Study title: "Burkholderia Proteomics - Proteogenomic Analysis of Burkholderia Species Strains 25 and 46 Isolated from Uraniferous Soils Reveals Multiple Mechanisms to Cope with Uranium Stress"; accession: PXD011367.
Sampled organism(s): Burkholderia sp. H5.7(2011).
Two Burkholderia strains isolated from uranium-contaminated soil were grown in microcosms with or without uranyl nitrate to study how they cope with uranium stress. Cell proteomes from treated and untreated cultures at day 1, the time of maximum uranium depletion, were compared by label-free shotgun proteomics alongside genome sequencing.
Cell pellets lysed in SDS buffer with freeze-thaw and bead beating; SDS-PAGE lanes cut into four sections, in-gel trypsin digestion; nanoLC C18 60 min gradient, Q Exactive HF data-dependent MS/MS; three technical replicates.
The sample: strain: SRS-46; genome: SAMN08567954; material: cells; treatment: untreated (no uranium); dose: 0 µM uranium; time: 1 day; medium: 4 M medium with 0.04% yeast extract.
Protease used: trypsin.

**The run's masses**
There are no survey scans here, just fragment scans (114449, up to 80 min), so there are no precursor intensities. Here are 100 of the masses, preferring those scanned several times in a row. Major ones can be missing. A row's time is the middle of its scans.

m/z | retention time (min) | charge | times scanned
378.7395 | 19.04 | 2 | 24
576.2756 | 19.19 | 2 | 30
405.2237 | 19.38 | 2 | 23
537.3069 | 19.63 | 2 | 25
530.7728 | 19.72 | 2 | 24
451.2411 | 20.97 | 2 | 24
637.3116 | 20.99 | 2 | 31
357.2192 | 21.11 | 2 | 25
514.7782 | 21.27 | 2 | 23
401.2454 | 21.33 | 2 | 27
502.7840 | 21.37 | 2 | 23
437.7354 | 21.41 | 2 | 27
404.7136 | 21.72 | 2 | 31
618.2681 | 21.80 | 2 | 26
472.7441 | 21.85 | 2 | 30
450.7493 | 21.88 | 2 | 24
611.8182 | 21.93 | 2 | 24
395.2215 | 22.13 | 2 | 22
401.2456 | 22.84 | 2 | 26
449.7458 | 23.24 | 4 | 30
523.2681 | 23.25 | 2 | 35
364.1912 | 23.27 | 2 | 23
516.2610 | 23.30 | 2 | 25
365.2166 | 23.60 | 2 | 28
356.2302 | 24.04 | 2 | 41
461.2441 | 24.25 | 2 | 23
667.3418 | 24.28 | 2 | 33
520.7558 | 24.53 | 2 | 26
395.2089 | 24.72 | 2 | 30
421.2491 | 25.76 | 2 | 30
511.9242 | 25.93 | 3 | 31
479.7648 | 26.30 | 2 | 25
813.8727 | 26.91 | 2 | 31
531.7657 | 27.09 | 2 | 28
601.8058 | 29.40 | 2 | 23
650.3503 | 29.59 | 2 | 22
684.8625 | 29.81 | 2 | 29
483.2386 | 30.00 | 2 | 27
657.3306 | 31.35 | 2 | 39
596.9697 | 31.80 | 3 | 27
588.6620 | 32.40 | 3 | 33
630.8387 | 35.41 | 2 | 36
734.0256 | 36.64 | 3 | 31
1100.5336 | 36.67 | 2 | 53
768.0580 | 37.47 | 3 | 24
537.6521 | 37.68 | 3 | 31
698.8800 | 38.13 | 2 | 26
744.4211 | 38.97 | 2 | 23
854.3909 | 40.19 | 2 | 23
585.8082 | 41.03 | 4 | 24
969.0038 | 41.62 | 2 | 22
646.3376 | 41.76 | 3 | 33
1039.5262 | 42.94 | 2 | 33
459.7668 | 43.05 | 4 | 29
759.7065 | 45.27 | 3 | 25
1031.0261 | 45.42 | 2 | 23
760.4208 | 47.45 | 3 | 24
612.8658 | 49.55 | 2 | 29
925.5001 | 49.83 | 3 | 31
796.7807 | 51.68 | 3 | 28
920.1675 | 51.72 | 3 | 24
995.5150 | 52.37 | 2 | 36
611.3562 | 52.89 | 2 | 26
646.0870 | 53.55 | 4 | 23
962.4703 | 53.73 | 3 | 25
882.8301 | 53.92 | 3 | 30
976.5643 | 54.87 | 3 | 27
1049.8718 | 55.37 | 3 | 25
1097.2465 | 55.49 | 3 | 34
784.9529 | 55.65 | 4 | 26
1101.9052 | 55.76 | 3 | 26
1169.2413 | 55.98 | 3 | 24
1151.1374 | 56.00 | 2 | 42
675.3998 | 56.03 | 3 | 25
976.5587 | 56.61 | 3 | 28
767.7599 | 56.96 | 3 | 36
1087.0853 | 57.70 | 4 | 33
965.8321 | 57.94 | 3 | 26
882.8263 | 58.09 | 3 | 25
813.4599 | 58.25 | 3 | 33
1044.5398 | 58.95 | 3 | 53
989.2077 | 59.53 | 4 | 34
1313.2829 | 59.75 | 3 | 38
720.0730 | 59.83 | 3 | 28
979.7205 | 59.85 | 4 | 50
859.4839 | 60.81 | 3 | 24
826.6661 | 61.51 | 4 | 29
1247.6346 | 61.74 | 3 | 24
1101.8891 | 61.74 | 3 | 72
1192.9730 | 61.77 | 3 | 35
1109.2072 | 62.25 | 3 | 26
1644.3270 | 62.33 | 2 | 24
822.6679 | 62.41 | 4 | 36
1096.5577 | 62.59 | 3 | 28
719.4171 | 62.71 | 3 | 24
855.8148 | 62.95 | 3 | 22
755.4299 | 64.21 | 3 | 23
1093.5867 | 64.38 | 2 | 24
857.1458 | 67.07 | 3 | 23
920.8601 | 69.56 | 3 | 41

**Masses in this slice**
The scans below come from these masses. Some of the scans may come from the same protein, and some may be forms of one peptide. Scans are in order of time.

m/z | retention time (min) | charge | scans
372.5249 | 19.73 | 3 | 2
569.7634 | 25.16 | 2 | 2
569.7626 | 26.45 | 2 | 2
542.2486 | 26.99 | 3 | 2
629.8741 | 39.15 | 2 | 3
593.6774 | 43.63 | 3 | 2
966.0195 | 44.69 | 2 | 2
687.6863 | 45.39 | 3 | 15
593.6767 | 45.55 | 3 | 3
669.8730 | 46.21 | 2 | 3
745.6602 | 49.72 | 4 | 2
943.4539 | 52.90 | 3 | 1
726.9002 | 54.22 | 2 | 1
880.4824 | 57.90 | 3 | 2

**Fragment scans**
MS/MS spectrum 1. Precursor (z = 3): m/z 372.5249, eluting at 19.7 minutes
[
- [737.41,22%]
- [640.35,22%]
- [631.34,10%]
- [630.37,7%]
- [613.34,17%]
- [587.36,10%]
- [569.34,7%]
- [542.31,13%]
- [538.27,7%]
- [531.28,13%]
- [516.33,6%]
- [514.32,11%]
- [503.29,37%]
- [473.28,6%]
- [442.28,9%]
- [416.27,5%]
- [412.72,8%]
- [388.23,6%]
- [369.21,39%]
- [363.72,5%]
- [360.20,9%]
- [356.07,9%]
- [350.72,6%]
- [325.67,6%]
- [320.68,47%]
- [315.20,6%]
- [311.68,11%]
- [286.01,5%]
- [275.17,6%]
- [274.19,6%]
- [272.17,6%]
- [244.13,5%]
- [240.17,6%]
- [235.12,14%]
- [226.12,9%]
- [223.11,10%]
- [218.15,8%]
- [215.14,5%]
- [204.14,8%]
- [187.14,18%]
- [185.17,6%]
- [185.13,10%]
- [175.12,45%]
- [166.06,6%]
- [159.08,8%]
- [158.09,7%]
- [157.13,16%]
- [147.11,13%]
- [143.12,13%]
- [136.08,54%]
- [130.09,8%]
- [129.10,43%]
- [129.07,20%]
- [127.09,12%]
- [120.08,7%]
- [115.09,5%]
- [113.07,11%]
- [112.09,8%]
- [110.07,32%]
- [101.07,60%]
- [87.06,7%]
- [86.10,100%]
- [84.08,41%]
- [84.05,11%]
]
Putative peptide: GAYSPHSQIR
Match confidence: firm, 99%
Protein: 23S rRNA methyltransferase (WK53_03115, A0AAW3NJU9, Burkholderia ubonensis)
Ions assigned:
  86.10 imm(L/I)
  101.07 a2
  136.08 imm(Y)
  320.68 y5++
  175.12 y1
  369.21 y6++
  503.29 y4
  110.07 imm(H)
  640.35 y5
  737.41 y6
  129.07 b2
  235.12 internal PH
  84.05 imm(Q-NH3)
  311.68 y5-H2O++
  360.20 y6-H2O++
  412.72 y7++
  112.09 imm(R-NH3)
  158.09 y1-NH3
  416.27 y3

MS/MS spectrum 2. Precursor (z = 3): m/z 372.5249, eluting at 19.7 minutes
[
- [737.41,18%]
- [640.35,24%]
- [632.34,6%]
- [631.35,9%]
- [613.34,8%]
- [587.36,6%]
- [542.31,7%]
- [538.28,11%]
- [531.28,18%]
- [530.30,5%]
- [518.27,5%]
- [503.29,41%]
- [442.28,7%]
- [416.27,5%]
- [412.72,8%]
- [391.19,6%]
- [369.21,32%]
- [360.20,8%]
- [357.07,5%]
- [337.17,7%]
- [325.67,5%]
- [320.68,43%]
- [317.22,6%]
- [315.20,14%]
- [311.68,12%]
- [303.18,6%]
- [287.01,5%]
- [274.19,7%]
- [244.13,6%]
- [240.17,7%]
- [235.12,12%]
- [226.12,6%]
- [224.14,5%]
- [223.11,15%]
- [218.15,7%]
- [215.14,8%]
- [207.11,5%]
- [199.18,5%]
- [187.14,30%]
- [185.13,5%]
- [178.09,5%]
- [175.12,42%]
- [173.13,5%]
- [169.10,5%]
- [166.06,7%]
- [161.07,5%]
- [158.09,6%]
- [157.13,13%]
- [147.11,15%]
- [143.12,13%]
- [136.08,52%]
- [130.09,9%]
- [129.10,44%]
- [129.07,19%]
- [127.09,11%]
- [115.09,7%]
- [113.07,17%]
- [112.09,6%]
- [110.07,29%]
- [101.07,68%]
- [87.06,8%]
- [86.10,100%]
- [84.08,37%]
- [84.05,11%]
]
The same precursor as scan 1 and at about the same time. Shared peaks include scan 1's y1, y3, y4, y5, y5++, y6, y6++ and y7++.
Putative peptide: GAYSPHSQIR
Match confidence: firm, 99%
Protein: 23S rRNA methyltransferase (WK53_03115, A0AAW3NJU9, Burkholderia ubonensis)
Ions assigned:
  86.10 imm(L/I)
  101.07 a2
  136.08 imm(Y)
  320.68 y5++
  175.12 y1
  503.29 y4
  369.21 y6++
  110.07 imm(H)
  640.35 y5
  129.07 b2
  737.41 y6
  235.12 internal PH
  311.68 y5-H2O++
  84.05 imm(Q-NH3)
  360.20 y6-H2O++
  412.72 y7++
  112.09 imm(R-NH3)
  158.09 y1-NH3
  416.27 y3

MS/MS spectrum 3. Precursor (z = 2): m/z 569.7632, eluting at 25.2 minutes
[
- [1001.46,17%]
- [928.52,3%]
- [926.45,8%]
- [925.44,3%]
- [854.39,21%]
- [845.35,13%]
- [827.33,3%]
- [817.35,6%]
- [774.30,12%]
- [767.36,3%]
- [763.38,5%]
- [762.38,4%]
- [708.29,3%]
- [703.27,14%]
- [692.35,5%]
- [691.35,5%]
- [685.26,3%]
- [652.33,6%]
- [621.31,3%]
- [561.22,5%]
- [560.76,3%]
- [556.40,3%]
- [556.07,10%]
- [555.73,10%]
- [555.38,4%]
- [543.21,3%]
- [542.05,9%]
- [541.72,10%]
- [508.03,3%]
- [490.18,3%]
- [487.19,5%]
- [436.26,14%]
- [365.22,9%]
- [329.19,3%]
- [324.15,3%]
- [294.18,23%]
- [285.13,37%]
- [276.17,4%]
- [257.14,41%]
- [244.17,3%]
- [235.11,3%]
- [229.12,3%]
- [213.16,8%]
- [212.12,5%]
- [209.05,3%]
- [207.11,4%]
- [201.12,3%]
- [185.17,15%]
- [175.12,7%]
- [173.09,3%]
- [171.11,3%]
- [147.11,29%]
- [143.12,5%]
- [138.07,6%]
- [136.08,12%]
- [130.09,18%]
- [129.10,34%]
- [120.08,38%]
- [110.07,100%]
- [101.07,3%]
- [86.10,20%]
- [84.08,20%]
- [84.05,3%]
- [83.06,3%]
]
Putative peptide: HFSDTDAAFK
Match confidence: firm, 99%
Protein: 2-C-methyl-D-erythritol 2,4-cyclodiphosphate synthase (ispF, A0AAQ0JK08, Burkholderia cepacia)
Ions assigned:
  110.07 imm(H)
  257.14 a2
  120.08 imm(F)
  285.13 b2
  129.10 y1-H2O
  147.11 y1
  294.18 y2
  854.39 y8
  84.08 imm(K-NH3)
  130.09 y1-NH3
  1001.46 y9
  436.26 y4
  703.27 b6
  845.35 b8
  774.30 b7
  365.22 y3
  817.35 a8
  652.33 y6
  487.19 b4
  207.11 internal FS-CO
  276.17 y2-H2O
  767.36 y7
  560.76 precursor-H2O++
  235.11 internal FS
  685.26 b6-H2O
  827.33 b8-H2O

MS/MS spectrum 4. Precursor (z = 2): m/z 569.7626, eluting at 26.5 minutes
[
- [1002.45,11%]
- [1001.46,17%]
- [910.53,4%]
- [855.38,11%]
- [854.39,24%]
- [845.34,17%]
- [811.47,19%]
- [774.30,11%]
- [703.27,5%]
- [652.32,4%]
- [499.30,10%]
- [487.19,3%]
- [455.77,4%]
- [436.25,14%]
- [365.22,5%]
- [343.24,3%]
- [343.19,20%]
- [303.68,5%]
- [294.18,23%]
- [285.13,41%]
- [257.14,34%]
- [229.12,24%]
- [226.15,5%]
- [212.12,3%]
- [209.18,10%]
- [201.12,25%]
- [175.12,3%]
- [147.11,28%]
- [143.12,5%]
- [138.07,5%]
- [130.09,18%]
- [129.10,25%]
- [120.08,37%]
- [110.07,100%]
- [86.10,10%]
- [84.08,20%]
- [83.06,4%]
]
The same precursor as scan 3. Shared peaks include scan 3's b8, y1, y2, y3, y4, y6, y8 and y9.
Putative peptide: HFSDTDAAFK
Match confidence: firm, 99%
Protein: 2-C-methyl-D-erythritol 2,4-cyclodiphosphate synthase (ispF, A0AAQ0JK08, Burkholderia cepacia)
Ions assigned:
  110.07 imm(H)
  285.13 b2
  120.08 imm(F)
  257.14 a2
  147.11 y1
  129.10 y1-H2O
  854.39 y8
  294.18 y2
  84.08 imm(K-NH3)
  130.09 y1-NH3
  1001.46 y9
  845.34 b8
  436.25 y4
  774.30 b7
  703.27 b6
  365.22 y3
  652.32 y6
  487.19 b4

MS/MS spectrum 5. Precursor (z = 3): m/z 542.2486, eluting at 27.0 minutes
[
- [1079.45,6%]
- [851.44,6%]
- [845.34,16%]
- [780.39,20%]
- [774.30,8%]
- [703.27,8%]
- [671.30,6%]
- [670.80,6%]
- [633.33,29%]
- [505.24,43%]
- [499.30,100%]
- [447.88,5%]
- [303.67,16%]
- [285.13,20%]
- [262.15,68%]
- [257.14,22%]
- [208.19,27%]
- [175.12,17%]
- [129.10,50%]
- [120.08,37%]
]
Against scan 3, the neutral mass is about 486.21 Da heavier. Recurring here: that scan's b2, b6, b7 and b8. Shifted by that mass: that scan's y1 to 633.33 (y6 here), y2 to 780.39 (y7 here), y3 to 851.44 (y8 here).
Putative peptide: HFSDTDAAFKGADSR
Match confidence: firm, 99%
Protein: 2-C-methyl-D-erythritol 2,4-cyclodiphosphate synthase (ispF, A0AAQ0JK08, Burkholderia cepacia)
Ions assigned:
  262.15 y2
  505.24 y5
  120.08 imm(F)
  633.33 y6
  257.14 a2
  780.39 y7
  285.13 b2
  175.12 y1
  845.34 b8
  774.30 b7
  703.27 b6
  671.30 y13++ M+1
  851.44 y8
  670.80 y13++

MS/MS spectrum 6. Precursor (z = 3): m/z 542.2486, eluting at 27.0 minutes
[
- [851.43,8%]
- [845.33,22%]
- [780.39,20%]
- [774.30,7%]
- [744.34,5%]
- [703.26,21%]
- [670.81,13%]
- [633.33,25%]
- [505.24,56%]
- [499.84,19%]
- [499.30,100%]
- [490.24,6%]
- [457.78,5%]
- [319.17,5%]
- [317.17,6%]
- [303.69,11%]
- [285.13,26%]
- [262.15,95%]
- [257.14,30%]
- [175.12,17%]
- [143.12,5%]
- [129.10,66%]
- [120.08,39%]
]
Same precursor as scan 5 and at about the same time. The peaks in common include that scan's b8, y1, y2, y5, y6, y7, y8 and y13++.
Putative peptide: HFSDTDAAFKGADSR
Match confidence: firm, 99%
Protein: 2-C-methyl-D-erythritol 2,4-cyclodiphosphate synthase (ispF, A0AAQ0JK08, Burkholderia cepacia)
Ions assigned:
  262.15 y2
  505.24 y5
  120.08 imm(F)
  257.14 a2
  285.13 b2
  633.33 y6
  845.33 b8
  703.26 b6
  780.39 y7
  175.12 y1
  670.81 y13++
  851.43 y8
  774.30 b7
  317.17 y6++
  744.34 y14++

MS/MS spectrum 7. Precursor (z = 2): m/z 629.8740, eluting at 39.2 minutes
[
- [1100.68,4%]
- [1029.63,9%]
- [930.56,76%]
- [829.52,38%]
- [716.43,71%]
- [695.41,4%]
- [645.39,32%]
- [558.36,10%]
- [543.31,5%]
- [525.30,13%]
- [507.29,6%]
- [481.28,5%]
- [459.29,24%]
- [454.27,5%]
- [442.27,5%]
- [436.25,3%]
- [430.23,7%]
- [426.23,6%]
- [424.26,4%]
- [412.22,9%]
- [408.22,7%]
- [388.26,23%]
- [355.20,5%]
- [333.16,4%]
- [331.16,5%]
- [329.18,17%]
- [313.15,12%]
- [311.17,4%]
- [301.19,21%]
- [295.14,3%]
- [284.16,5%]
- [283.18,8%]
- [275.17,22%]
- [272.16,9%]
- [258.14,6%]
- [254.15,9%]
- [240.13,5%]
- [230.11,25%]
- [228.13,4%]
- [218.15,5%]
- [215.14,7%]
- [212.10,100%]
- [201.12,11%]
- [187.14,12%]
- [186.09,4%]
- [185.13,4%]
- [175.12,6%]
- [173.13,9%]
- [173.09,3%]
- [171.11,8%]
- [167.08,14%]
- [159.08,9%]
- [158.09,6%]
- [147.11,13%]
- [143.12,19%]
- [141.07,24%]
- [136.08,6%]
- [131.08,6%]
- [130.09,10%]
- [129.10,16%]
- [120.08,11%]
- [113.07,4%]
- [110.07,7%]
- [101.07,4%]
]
Putative peptide: QTVTLKPSKEK
Match confidence: fair, 75%
Runners-up: QTVTLKPSKD[Methyl]K - speculative, 10%
Protein: Met-10+ like-family protein (DM43_6372, A0AA88ZCD2, Burkholderia cepacia), if the peptide is right
Ions assigned (best match):
  212.10 b2-H2O
  930.56 y8
  716.43 y6
  829.52 y7
  230.11 b2
  301.19 a3
  329.18 b3
  129.10 y1-H2O
  525.30 b5-H2O
  147.11 y1
  187.14 internal TL-CO
  201.12 internal TV
  130.09 y1-NH3
  412.22 b4-H2O
  1029.63 y9
  173.13 internal TV-CO
  430.23 b4
  215.14 internal TL
  258.14 y2-H2O
  543.31 b5
  311.17 b3-H2O
  101.07 a1

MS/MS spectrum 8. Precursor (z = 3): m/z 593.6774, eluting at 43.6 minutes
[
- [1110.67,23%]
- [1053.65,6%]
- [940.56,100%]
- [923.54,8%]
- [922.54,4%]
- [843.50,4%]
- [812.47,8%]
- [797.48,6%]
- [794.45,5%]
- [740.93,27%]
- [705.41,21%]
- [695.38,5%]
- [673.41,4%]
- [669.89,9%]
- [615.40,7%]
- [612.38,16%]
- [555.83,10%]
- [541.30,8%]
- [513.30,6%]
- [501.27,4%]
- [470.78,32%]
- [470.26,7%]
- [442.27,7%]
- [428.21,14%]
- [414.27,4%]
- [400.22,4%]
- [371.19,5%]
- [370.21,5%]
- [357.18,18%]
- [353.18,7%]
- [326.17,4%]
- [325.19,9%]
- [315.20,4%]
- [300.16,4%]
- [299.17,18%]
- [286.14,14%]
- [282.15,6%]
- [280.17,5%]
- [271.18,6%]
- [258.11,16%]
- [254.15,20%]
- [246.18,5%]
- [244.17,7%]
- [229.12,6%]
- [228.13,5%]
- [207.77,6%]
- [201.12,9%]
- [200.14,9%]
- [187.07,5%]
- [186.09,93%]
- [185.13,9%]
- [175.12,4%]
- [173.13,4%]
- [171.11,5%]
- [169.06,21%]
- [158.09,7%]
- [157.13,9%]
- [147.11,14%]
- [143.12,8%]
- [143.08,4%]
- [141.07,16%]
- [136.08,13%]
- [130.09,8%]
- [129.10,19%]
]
Putative peptide: ANIAADLGLPLDRVNVK
Match confidence: firm, 99%
Protein: 2-C-methyl-D-erythritol 2,4-cyclodiphosphate synthase (ispF, A0AAQ0JK08, Burkholderia cepacia)
Ions assigned:
  940.56 y8
  186.09 b2
  470.78 y8++
  740.93 y14++
  1110.67 y10
  169.06 b2-NH3
  705.41 y13++
  129.10 y1-H2O
  299.17 b3
  357.18 internal ADLG
  612.38 y11++
  258.11 internal AAD
  286.14 internal DLG
  147.11 y1
  555.83 y10++
  200.14 internal NI-CO
  201.12 internal DL-CO
  157.13 internal IA-CO
  185.13 internal IA
  669.89 y12++
  923.54 y8-NH3
  143.12 internal LG-CO
  130.09 y1-NH3
  353.18 b4-NH3
  615.40 y5
  442.27 y4-NH3
  158.09 a2
  271.18 a3
  229.12 internal DL
  1053.65 y9
  282.15 b3-NH3
  797.48 y15++
  246.18 y2
  695.38 internal PLDRVN
  171.11 internal LG
  187.07 internal AD
  370.21 b4
  371.19 internal IAAD
  228.13 internal NI
  300.16 internal ADL
  843.50 y7
  922.54 y8-H2O
  143.08 internal AA
  326.17 internal PLD

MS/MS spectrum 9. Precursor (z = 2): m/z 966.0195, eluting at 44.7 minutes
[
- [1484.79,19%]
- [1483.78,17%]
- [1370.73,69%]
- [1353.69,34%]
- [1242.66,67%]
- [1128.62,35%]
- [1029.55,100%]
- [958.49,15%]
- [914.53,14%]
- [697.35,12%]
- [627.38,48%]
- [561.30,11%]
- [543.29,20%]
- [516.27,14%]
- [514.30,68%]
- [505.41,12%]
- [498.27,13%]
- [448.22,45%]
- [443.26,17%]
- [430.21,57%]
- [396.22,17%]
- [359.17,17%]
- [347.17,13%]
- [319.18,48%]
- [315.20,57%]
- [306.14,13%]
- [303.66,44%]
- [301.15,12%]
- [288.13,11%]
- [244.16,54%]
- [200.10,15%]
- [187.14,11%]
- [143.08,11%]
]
Putative peptide: AAGFTIQNVDSTVIAQAPK
Match confidence: firm, 99%
Protein: 2-C-methyl-D-erythritol 2,4-cyclodiphosphate synthase (ispF, A0AAQ0JK08, Burkholderia cepacia)
Ions assigned:
  1029.55 y10
  1370.73 y13
  514.30 y5
  1242.66 y12
  430.21 b5-H2O
  315.20 y3
  244.16 y2
  627.38 y6
  319.18 a4
  448.22 b5
  1128.62 y11
  1353.69 y13-NH3
  543.29 b6-H2O
  443.26 y4
  200.10 b3
  914.53 y9
  306.14 internal GFT
  347.17 b4
  561.30 b6
  288.13 internal GFT-H2O
  143.08 b2

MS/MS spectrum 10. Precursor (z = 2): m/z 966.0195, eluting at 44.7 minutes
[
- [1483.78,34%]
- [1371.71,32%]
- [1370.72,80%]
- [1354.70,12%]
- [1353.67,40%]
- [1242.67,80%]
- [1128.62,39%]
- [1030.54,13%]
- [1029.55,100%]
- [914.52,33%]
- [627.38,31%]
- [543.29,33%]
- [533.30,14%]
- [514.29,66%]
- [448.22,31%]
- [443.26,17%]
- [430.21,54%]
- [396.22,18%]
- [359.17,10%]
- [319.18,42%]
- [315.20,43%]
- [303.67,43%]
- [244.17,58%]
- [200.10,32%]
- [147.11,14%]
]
The same precursor as scan 9 and at about the same time. Recurring here: scan 9's y4, y5, y6, y9, y10, y11, y12 and y13.
Putative peptide: AAGFTIQNVDSTVIAQAPK
Match confidence: firm, 99%
Protein: 2-C-methyl-D-erythritol 2,4-cyclodiphosphate synthase (ispF, A0AAQ0JK08, Burkholderia cepacia)
Ions assigned:
  1029.55 y10
  1242.67 y12
  1370.72 y13
  514.29 y5
  244.17 y2
  430.21 b5-H2O
  315.20 y3
  1128.62 y11
  543.29 b6-H2O
  914.52 y9
  200.10 b3
  448.22 b5
  627.38 y6
  443.26 y4
  147.11 y1

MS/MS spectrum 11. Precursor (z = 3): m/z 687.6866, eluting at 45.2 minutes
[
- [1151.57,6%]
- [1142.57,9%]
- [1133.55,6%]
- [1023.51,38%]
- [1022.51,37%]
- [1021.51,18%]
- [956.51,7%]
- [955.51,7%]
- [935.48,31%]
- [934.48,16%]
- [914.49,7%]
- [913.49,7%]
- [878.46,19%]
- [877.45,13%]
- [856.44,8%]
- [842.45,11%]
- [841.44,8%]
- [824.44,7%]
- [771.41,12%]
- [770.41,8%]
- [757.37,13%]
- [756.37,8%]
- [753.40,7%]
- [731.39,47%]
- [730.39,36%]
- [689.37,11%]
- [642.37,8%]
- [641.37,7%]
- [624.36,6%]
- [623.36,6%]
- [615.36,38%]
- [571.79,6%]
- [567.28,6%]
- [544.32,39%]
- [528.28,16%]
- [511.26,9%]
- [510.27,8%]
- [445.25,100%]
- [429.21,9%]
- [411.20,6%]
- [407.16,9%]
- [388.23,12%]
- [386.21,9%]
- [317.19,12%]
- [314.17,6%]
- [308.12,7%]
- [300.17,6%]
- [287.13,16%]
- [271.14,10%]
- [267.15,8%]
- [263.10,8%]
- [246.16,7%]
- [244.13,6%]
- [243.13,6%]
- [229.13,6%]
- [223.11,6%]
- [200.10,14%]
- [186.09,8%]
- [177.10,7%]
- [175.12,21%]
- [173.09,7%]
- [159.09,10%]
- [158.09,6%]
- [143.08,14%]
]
Putative peptide: no reliable match

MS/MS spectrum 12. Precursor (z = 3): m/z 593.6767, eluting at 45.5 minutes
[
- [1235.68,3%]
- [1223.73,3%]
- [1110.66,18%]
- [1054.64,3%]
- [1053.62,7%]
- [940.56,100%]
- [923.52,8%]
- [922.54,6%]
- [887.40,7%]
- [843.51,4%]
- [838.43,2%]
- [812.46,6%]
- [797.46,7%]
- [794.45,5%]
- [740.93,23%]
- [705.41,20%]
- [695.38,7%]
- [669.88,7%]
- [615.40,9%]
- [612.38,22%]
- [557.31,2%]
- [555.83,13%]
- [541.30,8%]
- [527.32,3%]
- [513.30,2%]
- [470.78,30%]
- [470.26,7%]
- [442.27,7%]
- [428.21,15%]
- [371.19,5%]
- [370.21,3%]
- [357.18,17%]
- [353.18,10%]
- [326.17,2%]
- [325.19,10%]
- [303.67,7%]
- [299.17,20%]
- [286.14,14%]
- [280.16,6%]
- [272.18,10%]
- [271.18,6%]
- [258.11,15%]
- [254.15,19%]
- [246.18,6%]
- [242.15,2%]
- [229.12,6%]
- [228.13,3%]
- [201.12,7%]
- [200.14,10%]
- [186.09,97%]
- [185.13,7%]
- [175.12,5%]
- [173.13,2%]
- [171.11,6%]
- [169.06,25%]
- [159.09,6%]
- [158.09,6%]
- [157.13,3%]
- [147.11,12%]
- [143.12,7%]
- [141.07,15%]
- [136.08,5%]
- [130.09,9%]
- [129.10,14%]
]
Same precursor as scan 8, but 2 min later. Recurring here: that scan's y8++, y10, y10++, y11++, y12++, y13++, y14++ and y15++.
Putative peptide: ANIAADLGLPLDRVNVK
Match confidence: firm, 99%
Protein: 2-C-methyl-D-erythritol 2,4-cyclodiphosphate synthase (ispF, A0AAQ0JK08, Burkholderia cepacia)
Ions assigned:
  940.56 y8
  186.09 b2
  470.78 y8++
  169.06 b2-NH3
  740.93 y14++
  612.38 y11++
  299.17 b3
  705.41 y13++
  1110.66 y10
  357.18 internal ADLG
  258.11 internal AAD
  129.10 y1-H2O
  286.14 internal DLG
  555.83 y10++
  147.11 y1
  200.14 internal NI-CO
  353.18 b4-NH3
  130.09 y1-NH3
  615.40 y5
  923.52 y8-NH3
  669.88 y12++
  185.13 internal IA
  797.46 y15++
  201.12 internal DL-CO
  695.38 internal PLDRVN
  442.27 y4-NH3
  143.12 internal LG-CO
  229.12 internal DL
  271.18 a3
  922.54 y8-H2O
  246.18 y2
  171.11 internal LG
  158.09 a2
  371.19 internal IAAD
  843.51 y7
  157.13 internal IA-CO
  527.32 y9++
  370.21 b4
  228.13 internal NI
  1223.73 y11
  326.17 internal PLD

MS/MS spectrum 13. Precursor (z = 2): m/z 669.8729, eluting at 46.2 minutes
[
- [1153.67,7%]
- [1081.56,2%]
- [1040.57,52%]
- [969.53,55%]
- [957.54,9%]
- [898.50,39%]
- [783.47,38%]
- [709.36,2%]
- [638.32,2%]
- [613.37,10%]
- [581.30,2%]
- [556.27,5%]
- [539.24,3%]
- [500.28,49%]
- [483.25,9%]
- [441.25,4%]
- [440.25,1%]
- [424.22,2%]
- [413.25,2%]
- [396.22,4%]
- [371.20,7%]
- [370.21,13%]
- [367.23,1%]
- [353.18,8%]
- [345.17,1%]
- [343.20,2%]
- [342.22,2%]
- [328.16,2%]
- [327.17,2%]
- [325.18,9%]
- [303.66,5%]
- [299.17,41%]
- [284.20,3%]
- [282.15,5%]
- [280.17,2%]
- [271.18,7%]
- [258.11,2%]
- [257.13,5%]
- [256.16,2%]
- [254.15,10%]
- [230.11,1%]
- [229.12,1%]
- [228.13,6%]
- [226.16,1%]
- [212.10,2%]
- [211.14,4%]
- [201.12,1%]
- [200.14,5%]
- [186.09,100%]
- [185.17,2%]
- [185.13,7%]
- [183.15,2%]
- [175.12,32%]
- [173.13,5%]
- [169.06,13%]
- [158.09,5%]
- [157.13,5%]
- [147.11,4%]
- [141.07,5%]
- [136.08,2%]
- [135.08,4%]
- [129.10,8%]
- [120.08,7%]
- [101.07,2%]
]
Compared with scan 12, the neutral mass is about 440.28 Da lighter. The peaks in common include scan 12's b2, b3 and b4. Shifted by that mass: scan 12's y5 to 175.12 (y1 here), y8 to 500.28 (y4 here).
Putative peptide: ANIAADLGLPLDR
Match confidence: firm, 99%
Protein: 2-C-methyl-D-erythritol 2,4-cyclodiphosphate synthase (ispF, A0AAQ0JK08, Burkholderia cepacia)
Ions assigned:
  186.09 b2
  969.53 y9
  1040.57 y10
  500.28 y4
  299.17 b3
  898.50 y8
  783.47 y7
  175.12 y1
  370.21 b4
  169.06 b2-NH3
  613.37 y5
  483.25 y4-NH3
  353.18 b4-NH3
  185.13 internal IA
  271.18 a3
  228.13 internal NI
  200.14 internal NI-CO
  556.27 b6
  157.13 internal IA-CO
  282.15 b3-NH3
  158.09 a2
  441.25 b5
  211.14 internal LP
  284.20 internal LGL
  539.24 b6-NH3
  342.22 a4
  424.22 b5-NH3
  258.11 internal AAD
  413.25 a5
  183.15 internal LP-CO
  256.16 internal IAA
  229.12 internal DL
  201.12 internal DL-CO

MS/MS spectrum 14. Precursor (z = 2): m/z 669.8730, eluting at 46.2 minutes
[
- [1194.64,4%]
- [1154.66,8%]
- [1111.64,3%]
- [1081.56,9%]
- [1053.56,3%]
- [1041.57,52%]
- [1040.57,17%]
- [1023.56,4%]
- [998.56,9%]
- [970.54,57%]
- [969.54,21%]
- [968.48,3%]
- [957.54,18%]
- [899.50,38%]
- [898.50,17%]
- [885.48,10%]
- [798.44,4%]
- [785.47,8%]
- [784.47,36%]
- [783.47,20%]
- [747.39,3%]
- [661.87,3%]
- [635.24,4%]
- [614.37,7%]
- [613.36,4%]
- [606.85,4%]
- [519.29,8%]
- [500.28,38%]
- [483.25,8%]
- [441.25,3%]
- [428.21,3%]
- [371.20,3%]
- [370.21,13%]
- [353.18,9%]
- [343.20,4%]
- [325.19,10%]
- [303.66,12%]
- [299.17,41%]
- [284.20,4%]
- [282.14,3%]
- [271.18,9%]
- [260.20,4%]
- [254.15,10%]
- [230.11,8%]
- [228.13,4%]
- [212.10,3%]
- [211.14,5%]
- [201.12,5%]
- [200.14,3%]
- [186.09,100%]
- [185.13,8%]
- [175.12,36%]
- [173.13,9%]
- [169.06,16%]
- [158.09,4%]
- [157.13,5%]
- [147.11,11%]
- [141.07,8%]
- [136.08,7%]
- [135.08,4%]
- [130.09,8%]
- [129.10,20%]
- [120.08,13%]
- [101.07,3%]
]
The same precursor as scan 13 and at about the same time. Recurring here: scan 13's b5, y1, y4, y5, y7, y8, y9 and y10.
Putative peptide: ANIAADLGLPLDR
Match confidence: firm, 99%
Protein: 2-C-methyl-D-erythritol 2,4-cyclodiphosphate synthase (ispF, A0AAQ0JK08, Burkholderia cepacia)
Ions assigned:
  186.09 b2
  299.17 b3
  500.28 y4
  175.12 y1
  969.54 y9
  783.47 y7
  1040.57 y10
  898.50 y8
  169.06 b2-NH3
  370.21 b4
  353.18 b4-NH3
  271.18 a3
  483.25 y4-NH3
  185.13 internal IA
  211.14 internal LP
  157.13 internal IA-CO
  284.20 internal LGL
  613.36 y5
  228.13 internal NI
  158.09 a2
  200.14 internal NI-CO
  282.14 b3-NH3
  441.25 b5

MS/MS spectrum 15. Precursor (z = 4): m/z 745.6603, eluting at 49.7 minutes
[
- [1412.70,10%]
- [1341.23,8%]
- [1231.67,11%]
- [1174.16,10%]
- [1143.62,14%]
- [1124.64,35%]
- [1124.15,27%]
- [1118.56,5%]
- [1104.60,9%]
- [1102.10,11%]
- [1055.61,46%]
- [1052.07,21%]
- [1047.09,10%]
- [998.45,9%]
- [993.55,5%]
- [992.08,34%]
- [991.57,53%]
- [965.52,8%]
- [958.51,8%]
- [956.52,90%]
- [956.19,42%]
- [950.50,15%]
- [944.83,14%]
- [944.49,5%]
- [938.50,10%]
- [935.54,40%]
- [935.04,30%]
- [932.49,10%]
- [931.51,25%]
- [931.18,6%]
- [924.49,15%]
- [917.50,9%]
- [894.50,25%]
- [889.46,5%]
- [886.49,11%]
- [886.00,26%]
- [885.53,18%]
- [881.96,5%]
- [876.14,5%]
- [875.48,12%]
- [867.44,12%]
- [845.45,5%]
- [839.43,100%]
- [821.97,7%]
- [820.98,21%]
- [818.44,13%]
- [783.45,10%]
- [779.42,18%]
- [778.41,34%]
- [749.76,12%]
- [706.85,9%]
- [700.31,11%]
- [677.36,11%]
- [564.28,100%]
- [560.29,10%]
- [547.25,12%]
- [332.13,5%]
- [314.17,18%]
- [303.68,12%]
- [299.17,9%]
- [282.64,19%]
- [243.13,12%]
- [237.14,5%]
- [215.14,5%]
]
Putative peptide: IGQGYDVHQLVEGRPLIIGGVTIPYER
Match confidence: firm, 99%
Protein: 2-C-methyl-D-erythritol 2,4-cyclodiphosphate synthase (ispF, A0AAQ0JK08, Burkholderia cepacia)
Ions assigned:
  564.28 y4
  956.52 y26+++ M+1
  991.57 y18++
  1055.61 y19++
  956.19 y26+++
  935.54 y17++ M+1
  778.41 y6
  935.04 y17++
  1124.15 y20++
  894.50 y24+++
  1052.07 b20++
  820.98 y15++
  282.64 y4++
  1143.62 b22-NH3++
  875.48 y23+++
  749.76 y20+++
  547.25 y4-NH3
  677.36 y5
  1047.09 y19-NH3++
  938.50 b17++
  783.45 y14-H2O++
  998.45 b9
  1104.60 y10
  299.17 b3
  1341.23 y24++
  881.96 b16++
  215.14 internal TI
  237.14 internal VH

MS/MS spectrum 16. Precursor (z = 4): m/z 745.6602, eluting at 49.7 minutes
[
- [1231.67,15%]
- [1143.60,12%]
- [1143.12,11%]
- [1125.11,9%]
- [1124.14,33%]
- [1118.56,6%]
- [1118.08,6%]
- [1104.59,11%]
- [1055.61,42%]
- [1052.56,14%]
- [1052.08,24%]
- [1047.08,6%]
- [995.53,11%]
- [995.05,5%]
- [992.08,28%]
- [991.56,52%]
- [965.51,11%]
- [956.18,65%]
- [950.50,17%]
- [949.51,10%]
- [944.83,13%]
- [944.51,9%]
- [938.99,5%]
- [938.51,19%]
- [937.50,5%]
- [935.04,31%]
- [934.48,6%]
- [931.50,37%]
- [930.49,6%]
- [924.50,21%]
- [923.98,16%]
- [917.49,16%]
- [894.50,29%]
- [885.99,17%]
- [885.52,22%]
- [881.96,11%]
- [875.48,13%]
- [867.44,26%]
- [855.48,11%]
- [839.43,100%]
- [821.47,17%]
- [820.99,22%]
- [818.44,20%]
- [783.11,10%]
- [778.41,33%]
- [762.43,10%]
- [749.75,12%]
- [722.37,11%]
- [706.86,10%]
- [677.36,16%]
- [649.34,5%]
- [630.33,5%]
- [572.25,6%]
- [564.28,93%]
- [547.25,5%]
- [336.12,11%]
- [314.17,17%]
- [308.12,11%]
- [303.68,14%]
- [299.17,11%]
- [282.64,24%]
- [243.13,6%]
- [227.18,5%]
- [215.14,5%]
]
The same precursor as scan 15 and at about the same time. Shared peaks include scan 15's y17++, y18++, y19++, y20++, y20+++, y23+++, y24+++ and y26+++.
Putative peptide: IGQGYDVHQLVEGRPLIIGGVTIPYER
Match confidence: firm, 99%
Protein: 2-C-methyl-D-erythritol 2,4-cyclodiphosphate synthase (ispF, A0AAQ0JK08, Burkholderia cepacia)
Ions assigned:
  564.28 y4
  956.18 y26+++
  991.56 y18++
  1055.61 y19++
  778.41 y6
  1124.14 y20++
  935.04 y17++
  894.50 y24+++
  282.64 y4++
  1052.08 b20++
  820.99 y15++
  938.51 b17++
  677.36 y5
  875.48 y23+++
  749.75 y20+++
  1143.60 b22-NH3++
  1104.59 y10
  1143.12 b22-H2O++
  336.12 internal GYD
  881.96 b16++
  299.17 b3
  1047.08 y19-NH3++
  934.48 y8
  215.14 internal TI
  995.05 b18++
  227.18 internal LI
  547.25 y4-NH3

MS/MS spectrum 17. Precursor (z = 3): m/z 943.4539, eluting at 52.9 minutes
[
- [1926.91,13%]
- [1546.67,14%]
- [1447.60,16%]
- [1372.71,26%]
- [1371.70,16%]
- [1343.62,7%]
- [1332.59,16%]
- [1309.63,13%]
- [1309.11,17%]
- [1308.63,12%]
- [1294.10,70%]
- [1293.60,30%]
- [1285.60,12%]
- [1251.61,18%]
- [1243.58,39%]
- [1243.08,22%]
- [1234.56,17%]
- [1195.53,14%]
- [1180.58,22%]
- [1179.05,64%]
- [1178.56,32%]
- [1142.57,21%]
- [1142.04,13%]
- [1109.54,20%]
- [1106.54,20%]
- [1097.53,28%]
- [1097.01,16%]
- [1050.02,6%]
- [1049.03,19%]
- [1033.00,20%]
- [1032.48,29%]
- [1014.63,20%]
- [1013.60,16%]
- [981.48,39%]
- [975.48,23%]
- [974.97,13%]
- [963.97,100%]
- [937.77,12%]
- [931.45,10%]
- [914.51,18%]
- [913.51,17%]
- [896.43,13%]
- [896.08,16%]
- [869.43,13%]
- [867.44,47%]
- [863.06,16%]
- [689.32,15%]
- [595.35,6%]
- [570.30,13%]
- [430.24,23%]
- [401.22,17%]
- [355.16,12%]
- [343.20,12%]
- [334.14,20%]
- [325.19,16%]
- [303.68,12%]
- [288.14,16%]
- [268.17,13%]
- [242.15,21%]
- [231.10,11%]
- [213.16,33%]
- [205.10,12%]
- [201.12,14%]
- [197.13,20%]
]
Putative peptide: LVFGEADGLPGLIVDHYVEDSGDASPR
Match confidence: good, 90%
Protein: 23S rRNA methyltransferase (WK53_03115, A0AAW3NJU9, Burkholderia ubonensis)
Ions assigned:
  963.97 y18++
  213.16 b2
  1032.48 y10
  1097.53 y21-H2O++
  430.24 y4
  1142.57 b22++
  1106.54 y21++
  334.14 internal FGE
  1049.03 y20++
  1332.59 y12
  325.19 internal GLPG
  1447.60 y13
  689.32 y7
  1546.67 y14
  1195.53 y11
  1926.91 y18
  268.17 internal GLP
  1142.04 y22++
  1308.63 y25++
  595.35 internal PGLIVD

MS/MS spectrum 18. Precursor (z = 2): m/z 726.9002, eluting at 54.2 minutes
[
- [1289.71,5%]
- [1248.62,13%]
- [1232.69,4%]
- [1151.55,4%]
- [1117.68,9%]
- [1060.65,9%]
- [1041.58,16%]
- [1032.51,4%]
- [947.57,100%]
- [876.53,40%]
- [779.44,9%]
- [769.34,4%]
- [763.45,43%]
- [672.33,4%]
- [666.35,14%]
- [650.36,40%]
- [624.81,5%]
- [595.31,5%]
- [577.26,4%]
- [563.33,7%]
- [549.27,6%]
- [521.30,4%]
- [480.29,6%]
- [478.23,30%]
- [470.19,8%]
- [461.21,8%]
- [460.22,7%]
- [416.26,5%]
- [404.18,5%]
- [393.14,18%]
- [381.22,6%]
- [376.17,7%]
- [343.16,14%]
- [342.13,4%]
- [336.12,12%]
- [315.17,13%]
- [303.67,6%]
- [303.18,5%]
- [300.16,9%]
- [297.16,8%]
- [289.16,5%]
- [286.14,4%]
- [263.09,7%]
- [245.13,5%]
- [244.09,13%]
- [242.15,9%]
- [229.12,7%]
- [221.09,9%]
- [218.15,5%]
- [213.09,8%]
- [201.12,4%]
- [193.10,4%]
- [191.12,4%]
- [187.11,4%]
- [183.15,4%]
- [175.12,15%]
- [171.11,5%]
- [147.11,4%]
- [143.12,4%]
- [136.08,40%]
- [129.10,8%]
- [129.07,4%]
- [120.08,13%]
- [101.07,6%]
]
Putative peptide: YGDGLALLSFLQR
Match confidence: firm, 99%
Protein: LuxR family transcriptional regulator (VL15_34375, A0A0J5WFT5, Burkholderia cepacia)
Ions assigned:
  947.57 y8
  763.45 y6
  876.53 y7
  136.08 imm(Y)
  650.36 y5
  393.14 b4
  175.12 y1
  120.08 imm(F)
  336.12 b3
  1117.68 y10
  242.15 internal LQ
  221.09 b2
  1060.65 y9
  563.33 y4
  101.07 imm(Q)
  549.27 a6
  303.18 y2
  1289.71 y12
  416.26 y3
  171.11 internal GL
  201.12 internal LS
  577.26 b6
  143.12 internal GL-CO
  193.10 a2
  1232.69 y11
  672.33 b7-H2O
Likely interfering peptide: GADVVMMLLPDEQIADVYAK (3+), giving b2 129.07, y1 147.11, y2 218.15, b3 244.09, b4 343.16, y3 381.22, y4 480.29, y5 595.31, y6 666.35, y10 1151.55, y11 1248.62

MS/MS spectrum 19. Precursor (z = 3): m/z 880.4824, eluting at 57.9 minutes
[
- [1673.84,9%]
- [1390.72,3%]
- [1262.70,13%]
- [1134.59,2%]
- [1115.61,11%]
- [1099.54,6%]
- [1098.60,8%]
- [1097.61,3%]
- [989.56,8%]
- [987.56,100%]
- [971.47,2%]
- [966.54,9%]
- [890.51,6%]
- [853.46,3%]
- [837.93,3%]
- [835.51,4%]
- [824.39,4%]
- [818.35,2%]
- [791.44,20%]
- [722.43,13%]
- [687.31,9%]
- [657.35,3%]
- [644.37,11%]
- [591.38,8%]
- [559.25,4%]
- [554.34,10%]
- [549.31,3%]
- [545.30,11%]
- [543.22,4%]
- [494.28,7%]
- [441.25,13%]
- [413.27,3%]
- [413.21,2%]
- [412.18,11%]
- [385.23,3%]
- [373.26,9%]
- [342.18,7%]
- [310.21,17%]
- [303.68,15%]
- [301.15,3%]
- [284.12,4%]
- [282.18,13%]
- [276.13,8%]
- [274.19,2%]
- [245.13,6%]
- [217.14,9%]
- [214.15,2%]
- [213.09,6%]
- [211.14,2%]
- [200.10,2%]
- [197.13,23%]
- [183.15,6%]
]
Putative peptide: TVPVLPLAM[Oxidation]PDARFQPVFVGDVVR
Match confidence: good, 90%
Protein: NAD-dependent dehydratase (C5615_00835, A0A2S8J5I4, Burkholderia cepacia)
Ions assigned:
  987.56 y9
  197.13 internal VP
  791.44 y7
  310.21 internal PVL
  1262.70 y11
  282.18 internal PLA
  545.30 y5
  1115.61 y10
  644.37 y6
  373.26 y3
  591.38 internal PVLPLA
  1098.60 y10-NH3
  276.13 internal FQ
  494.28 y9++
  890.51 y8
  213.09 internal PD
  183.15 internal LP-CO
  284.12 internal PDA
  549.31 y10-H2O++
  1097.61 y10-H2O
  274.19 y2
  211.14 internal LP

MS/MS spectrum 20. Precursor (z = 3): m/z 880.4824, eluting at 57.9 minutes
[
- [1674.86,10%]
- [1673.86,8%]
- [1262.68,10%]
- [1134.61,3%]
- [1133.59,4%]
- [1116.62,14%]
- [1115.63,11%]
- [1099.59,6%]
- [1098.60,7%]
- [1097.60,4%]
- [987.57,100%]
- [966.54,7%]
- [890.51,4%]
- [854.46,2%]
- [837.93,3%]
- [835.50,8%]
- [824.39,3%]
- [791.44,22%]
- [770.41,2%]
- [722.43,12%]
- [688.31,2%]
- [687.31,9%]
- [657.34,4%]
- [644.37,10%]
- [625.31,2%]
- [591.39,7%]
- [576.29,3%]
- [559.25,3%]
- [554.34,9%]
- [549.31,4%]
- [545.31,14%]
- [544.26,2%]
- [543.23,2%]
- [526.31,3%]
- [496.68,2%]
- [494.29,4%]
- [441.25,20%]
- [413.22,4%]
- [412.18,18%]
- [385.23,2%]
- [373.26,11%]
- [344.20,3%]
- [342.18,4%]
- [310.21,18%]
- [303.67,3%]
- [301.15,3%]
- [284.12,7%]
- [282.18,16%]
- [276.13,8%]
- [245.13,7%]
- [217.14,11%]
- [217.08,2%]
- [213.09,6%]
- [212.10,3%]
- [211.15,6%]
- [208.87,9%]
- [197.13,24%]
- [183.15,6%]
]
Same precursor as scan 19 and at about the same time. Shared peaks include scan 19's y5, y6, y7, y8, y9, y9++, y10 and y11.
Putative peptide: TVPVLPLAM[Oxidation]PDARFQPVFVGDVVR
Match confidence: good, 90%
Protein: NAD-dependent dehydratase (C5615_00835, A0A2S8J5I4, Burkholderia cepacia)
Ions assigned:
  987.57 y9
  791.44 y7
  310.21 internal PVL
  282.18 internal PLA
  545.31 y5
  1115.63 y10
  373.26 y3
  1262.68 y11
  644.37 y6
  284.12 internal PDA
  591.39 internal PVLPLA
  1098.60 y10-NH3
  494.29 y9++
  549.31 y10-H2O++
  890.51 y8
  1097.60 y10-H2O
  344.20 internal PVF

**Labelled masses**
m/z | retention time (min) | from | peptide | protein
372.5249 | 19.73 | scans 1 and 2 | GAYSPHSQIR | 23S rRNA methyltransferase (A0AAW3NJU9)
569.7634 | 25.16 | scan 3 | HFSDTDAAFK | ispF
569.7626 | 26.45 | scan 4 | HFSDTDAAFK | ispF
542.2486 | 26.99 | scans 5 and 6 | HFSDTDAAFKGADSR | ispF
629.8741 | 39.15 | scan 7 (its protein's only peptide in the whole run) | QTVTLKPSKEK (uncertain) | Met-10+ like-family protein (A0AA88ZCD2), if the peptide is right (rests on one peptide)
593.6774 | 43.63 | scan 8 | ANIAADLGLPLDRVNVK | ispF
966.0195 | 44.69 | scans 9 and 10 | AAGFTIQNVDSTVIAQAPK | ispF
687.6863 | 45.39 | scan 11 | unlabelled | -
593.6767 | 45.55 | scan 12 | ANIAADLGLPLDRVNVK | ispF
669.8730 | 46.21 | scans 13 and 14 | ANIAADLGLPLDR | ispF
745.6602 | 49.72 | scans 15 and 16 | IGQGYDVHQLVEGRPLIIGGVTIPYER | ispF
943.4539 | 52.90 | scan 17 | LVFGEADGLPGLIVDHYVEDSGDASPR | 23S rRNA methyltransferase (A0AAW3NJU9)
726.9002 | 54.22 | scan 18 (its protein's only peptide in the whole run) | YGDGLALLSFLQR | LuxR family transcriptional regulator (A0A0J5WFT5) (rests on one peptide)
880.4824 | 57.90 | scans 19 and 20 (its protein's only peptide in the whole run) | TVPVLPLAM[Oxidation]PDARFQPVFVGDVVR | NAD-dependent dehydratase (A0A2S8J5I4) (rests on one peptide)

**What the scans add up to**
- Scans 1, 2 and 17: 2 peptides of 23S rRNA methyltransferase (WK53_03115, A0AAW3NJU9, Burkholderia ubonensis). These scans cover residues 52-61 and 101-127 of its 402 residues.
- Scans 3, 4, 5, 6, 8, 9, 10, 12, 13, 14, 15 and 16: 6 peptides of 2-C-methyl-D-erythritol 2,4-cyclodiphosphate synthase (ispF, A0AAQ0JK08, Burkholderia cepacia). These scans cover residues 5-31, 62-76, 88-106 and 116-132 of its 161 residues.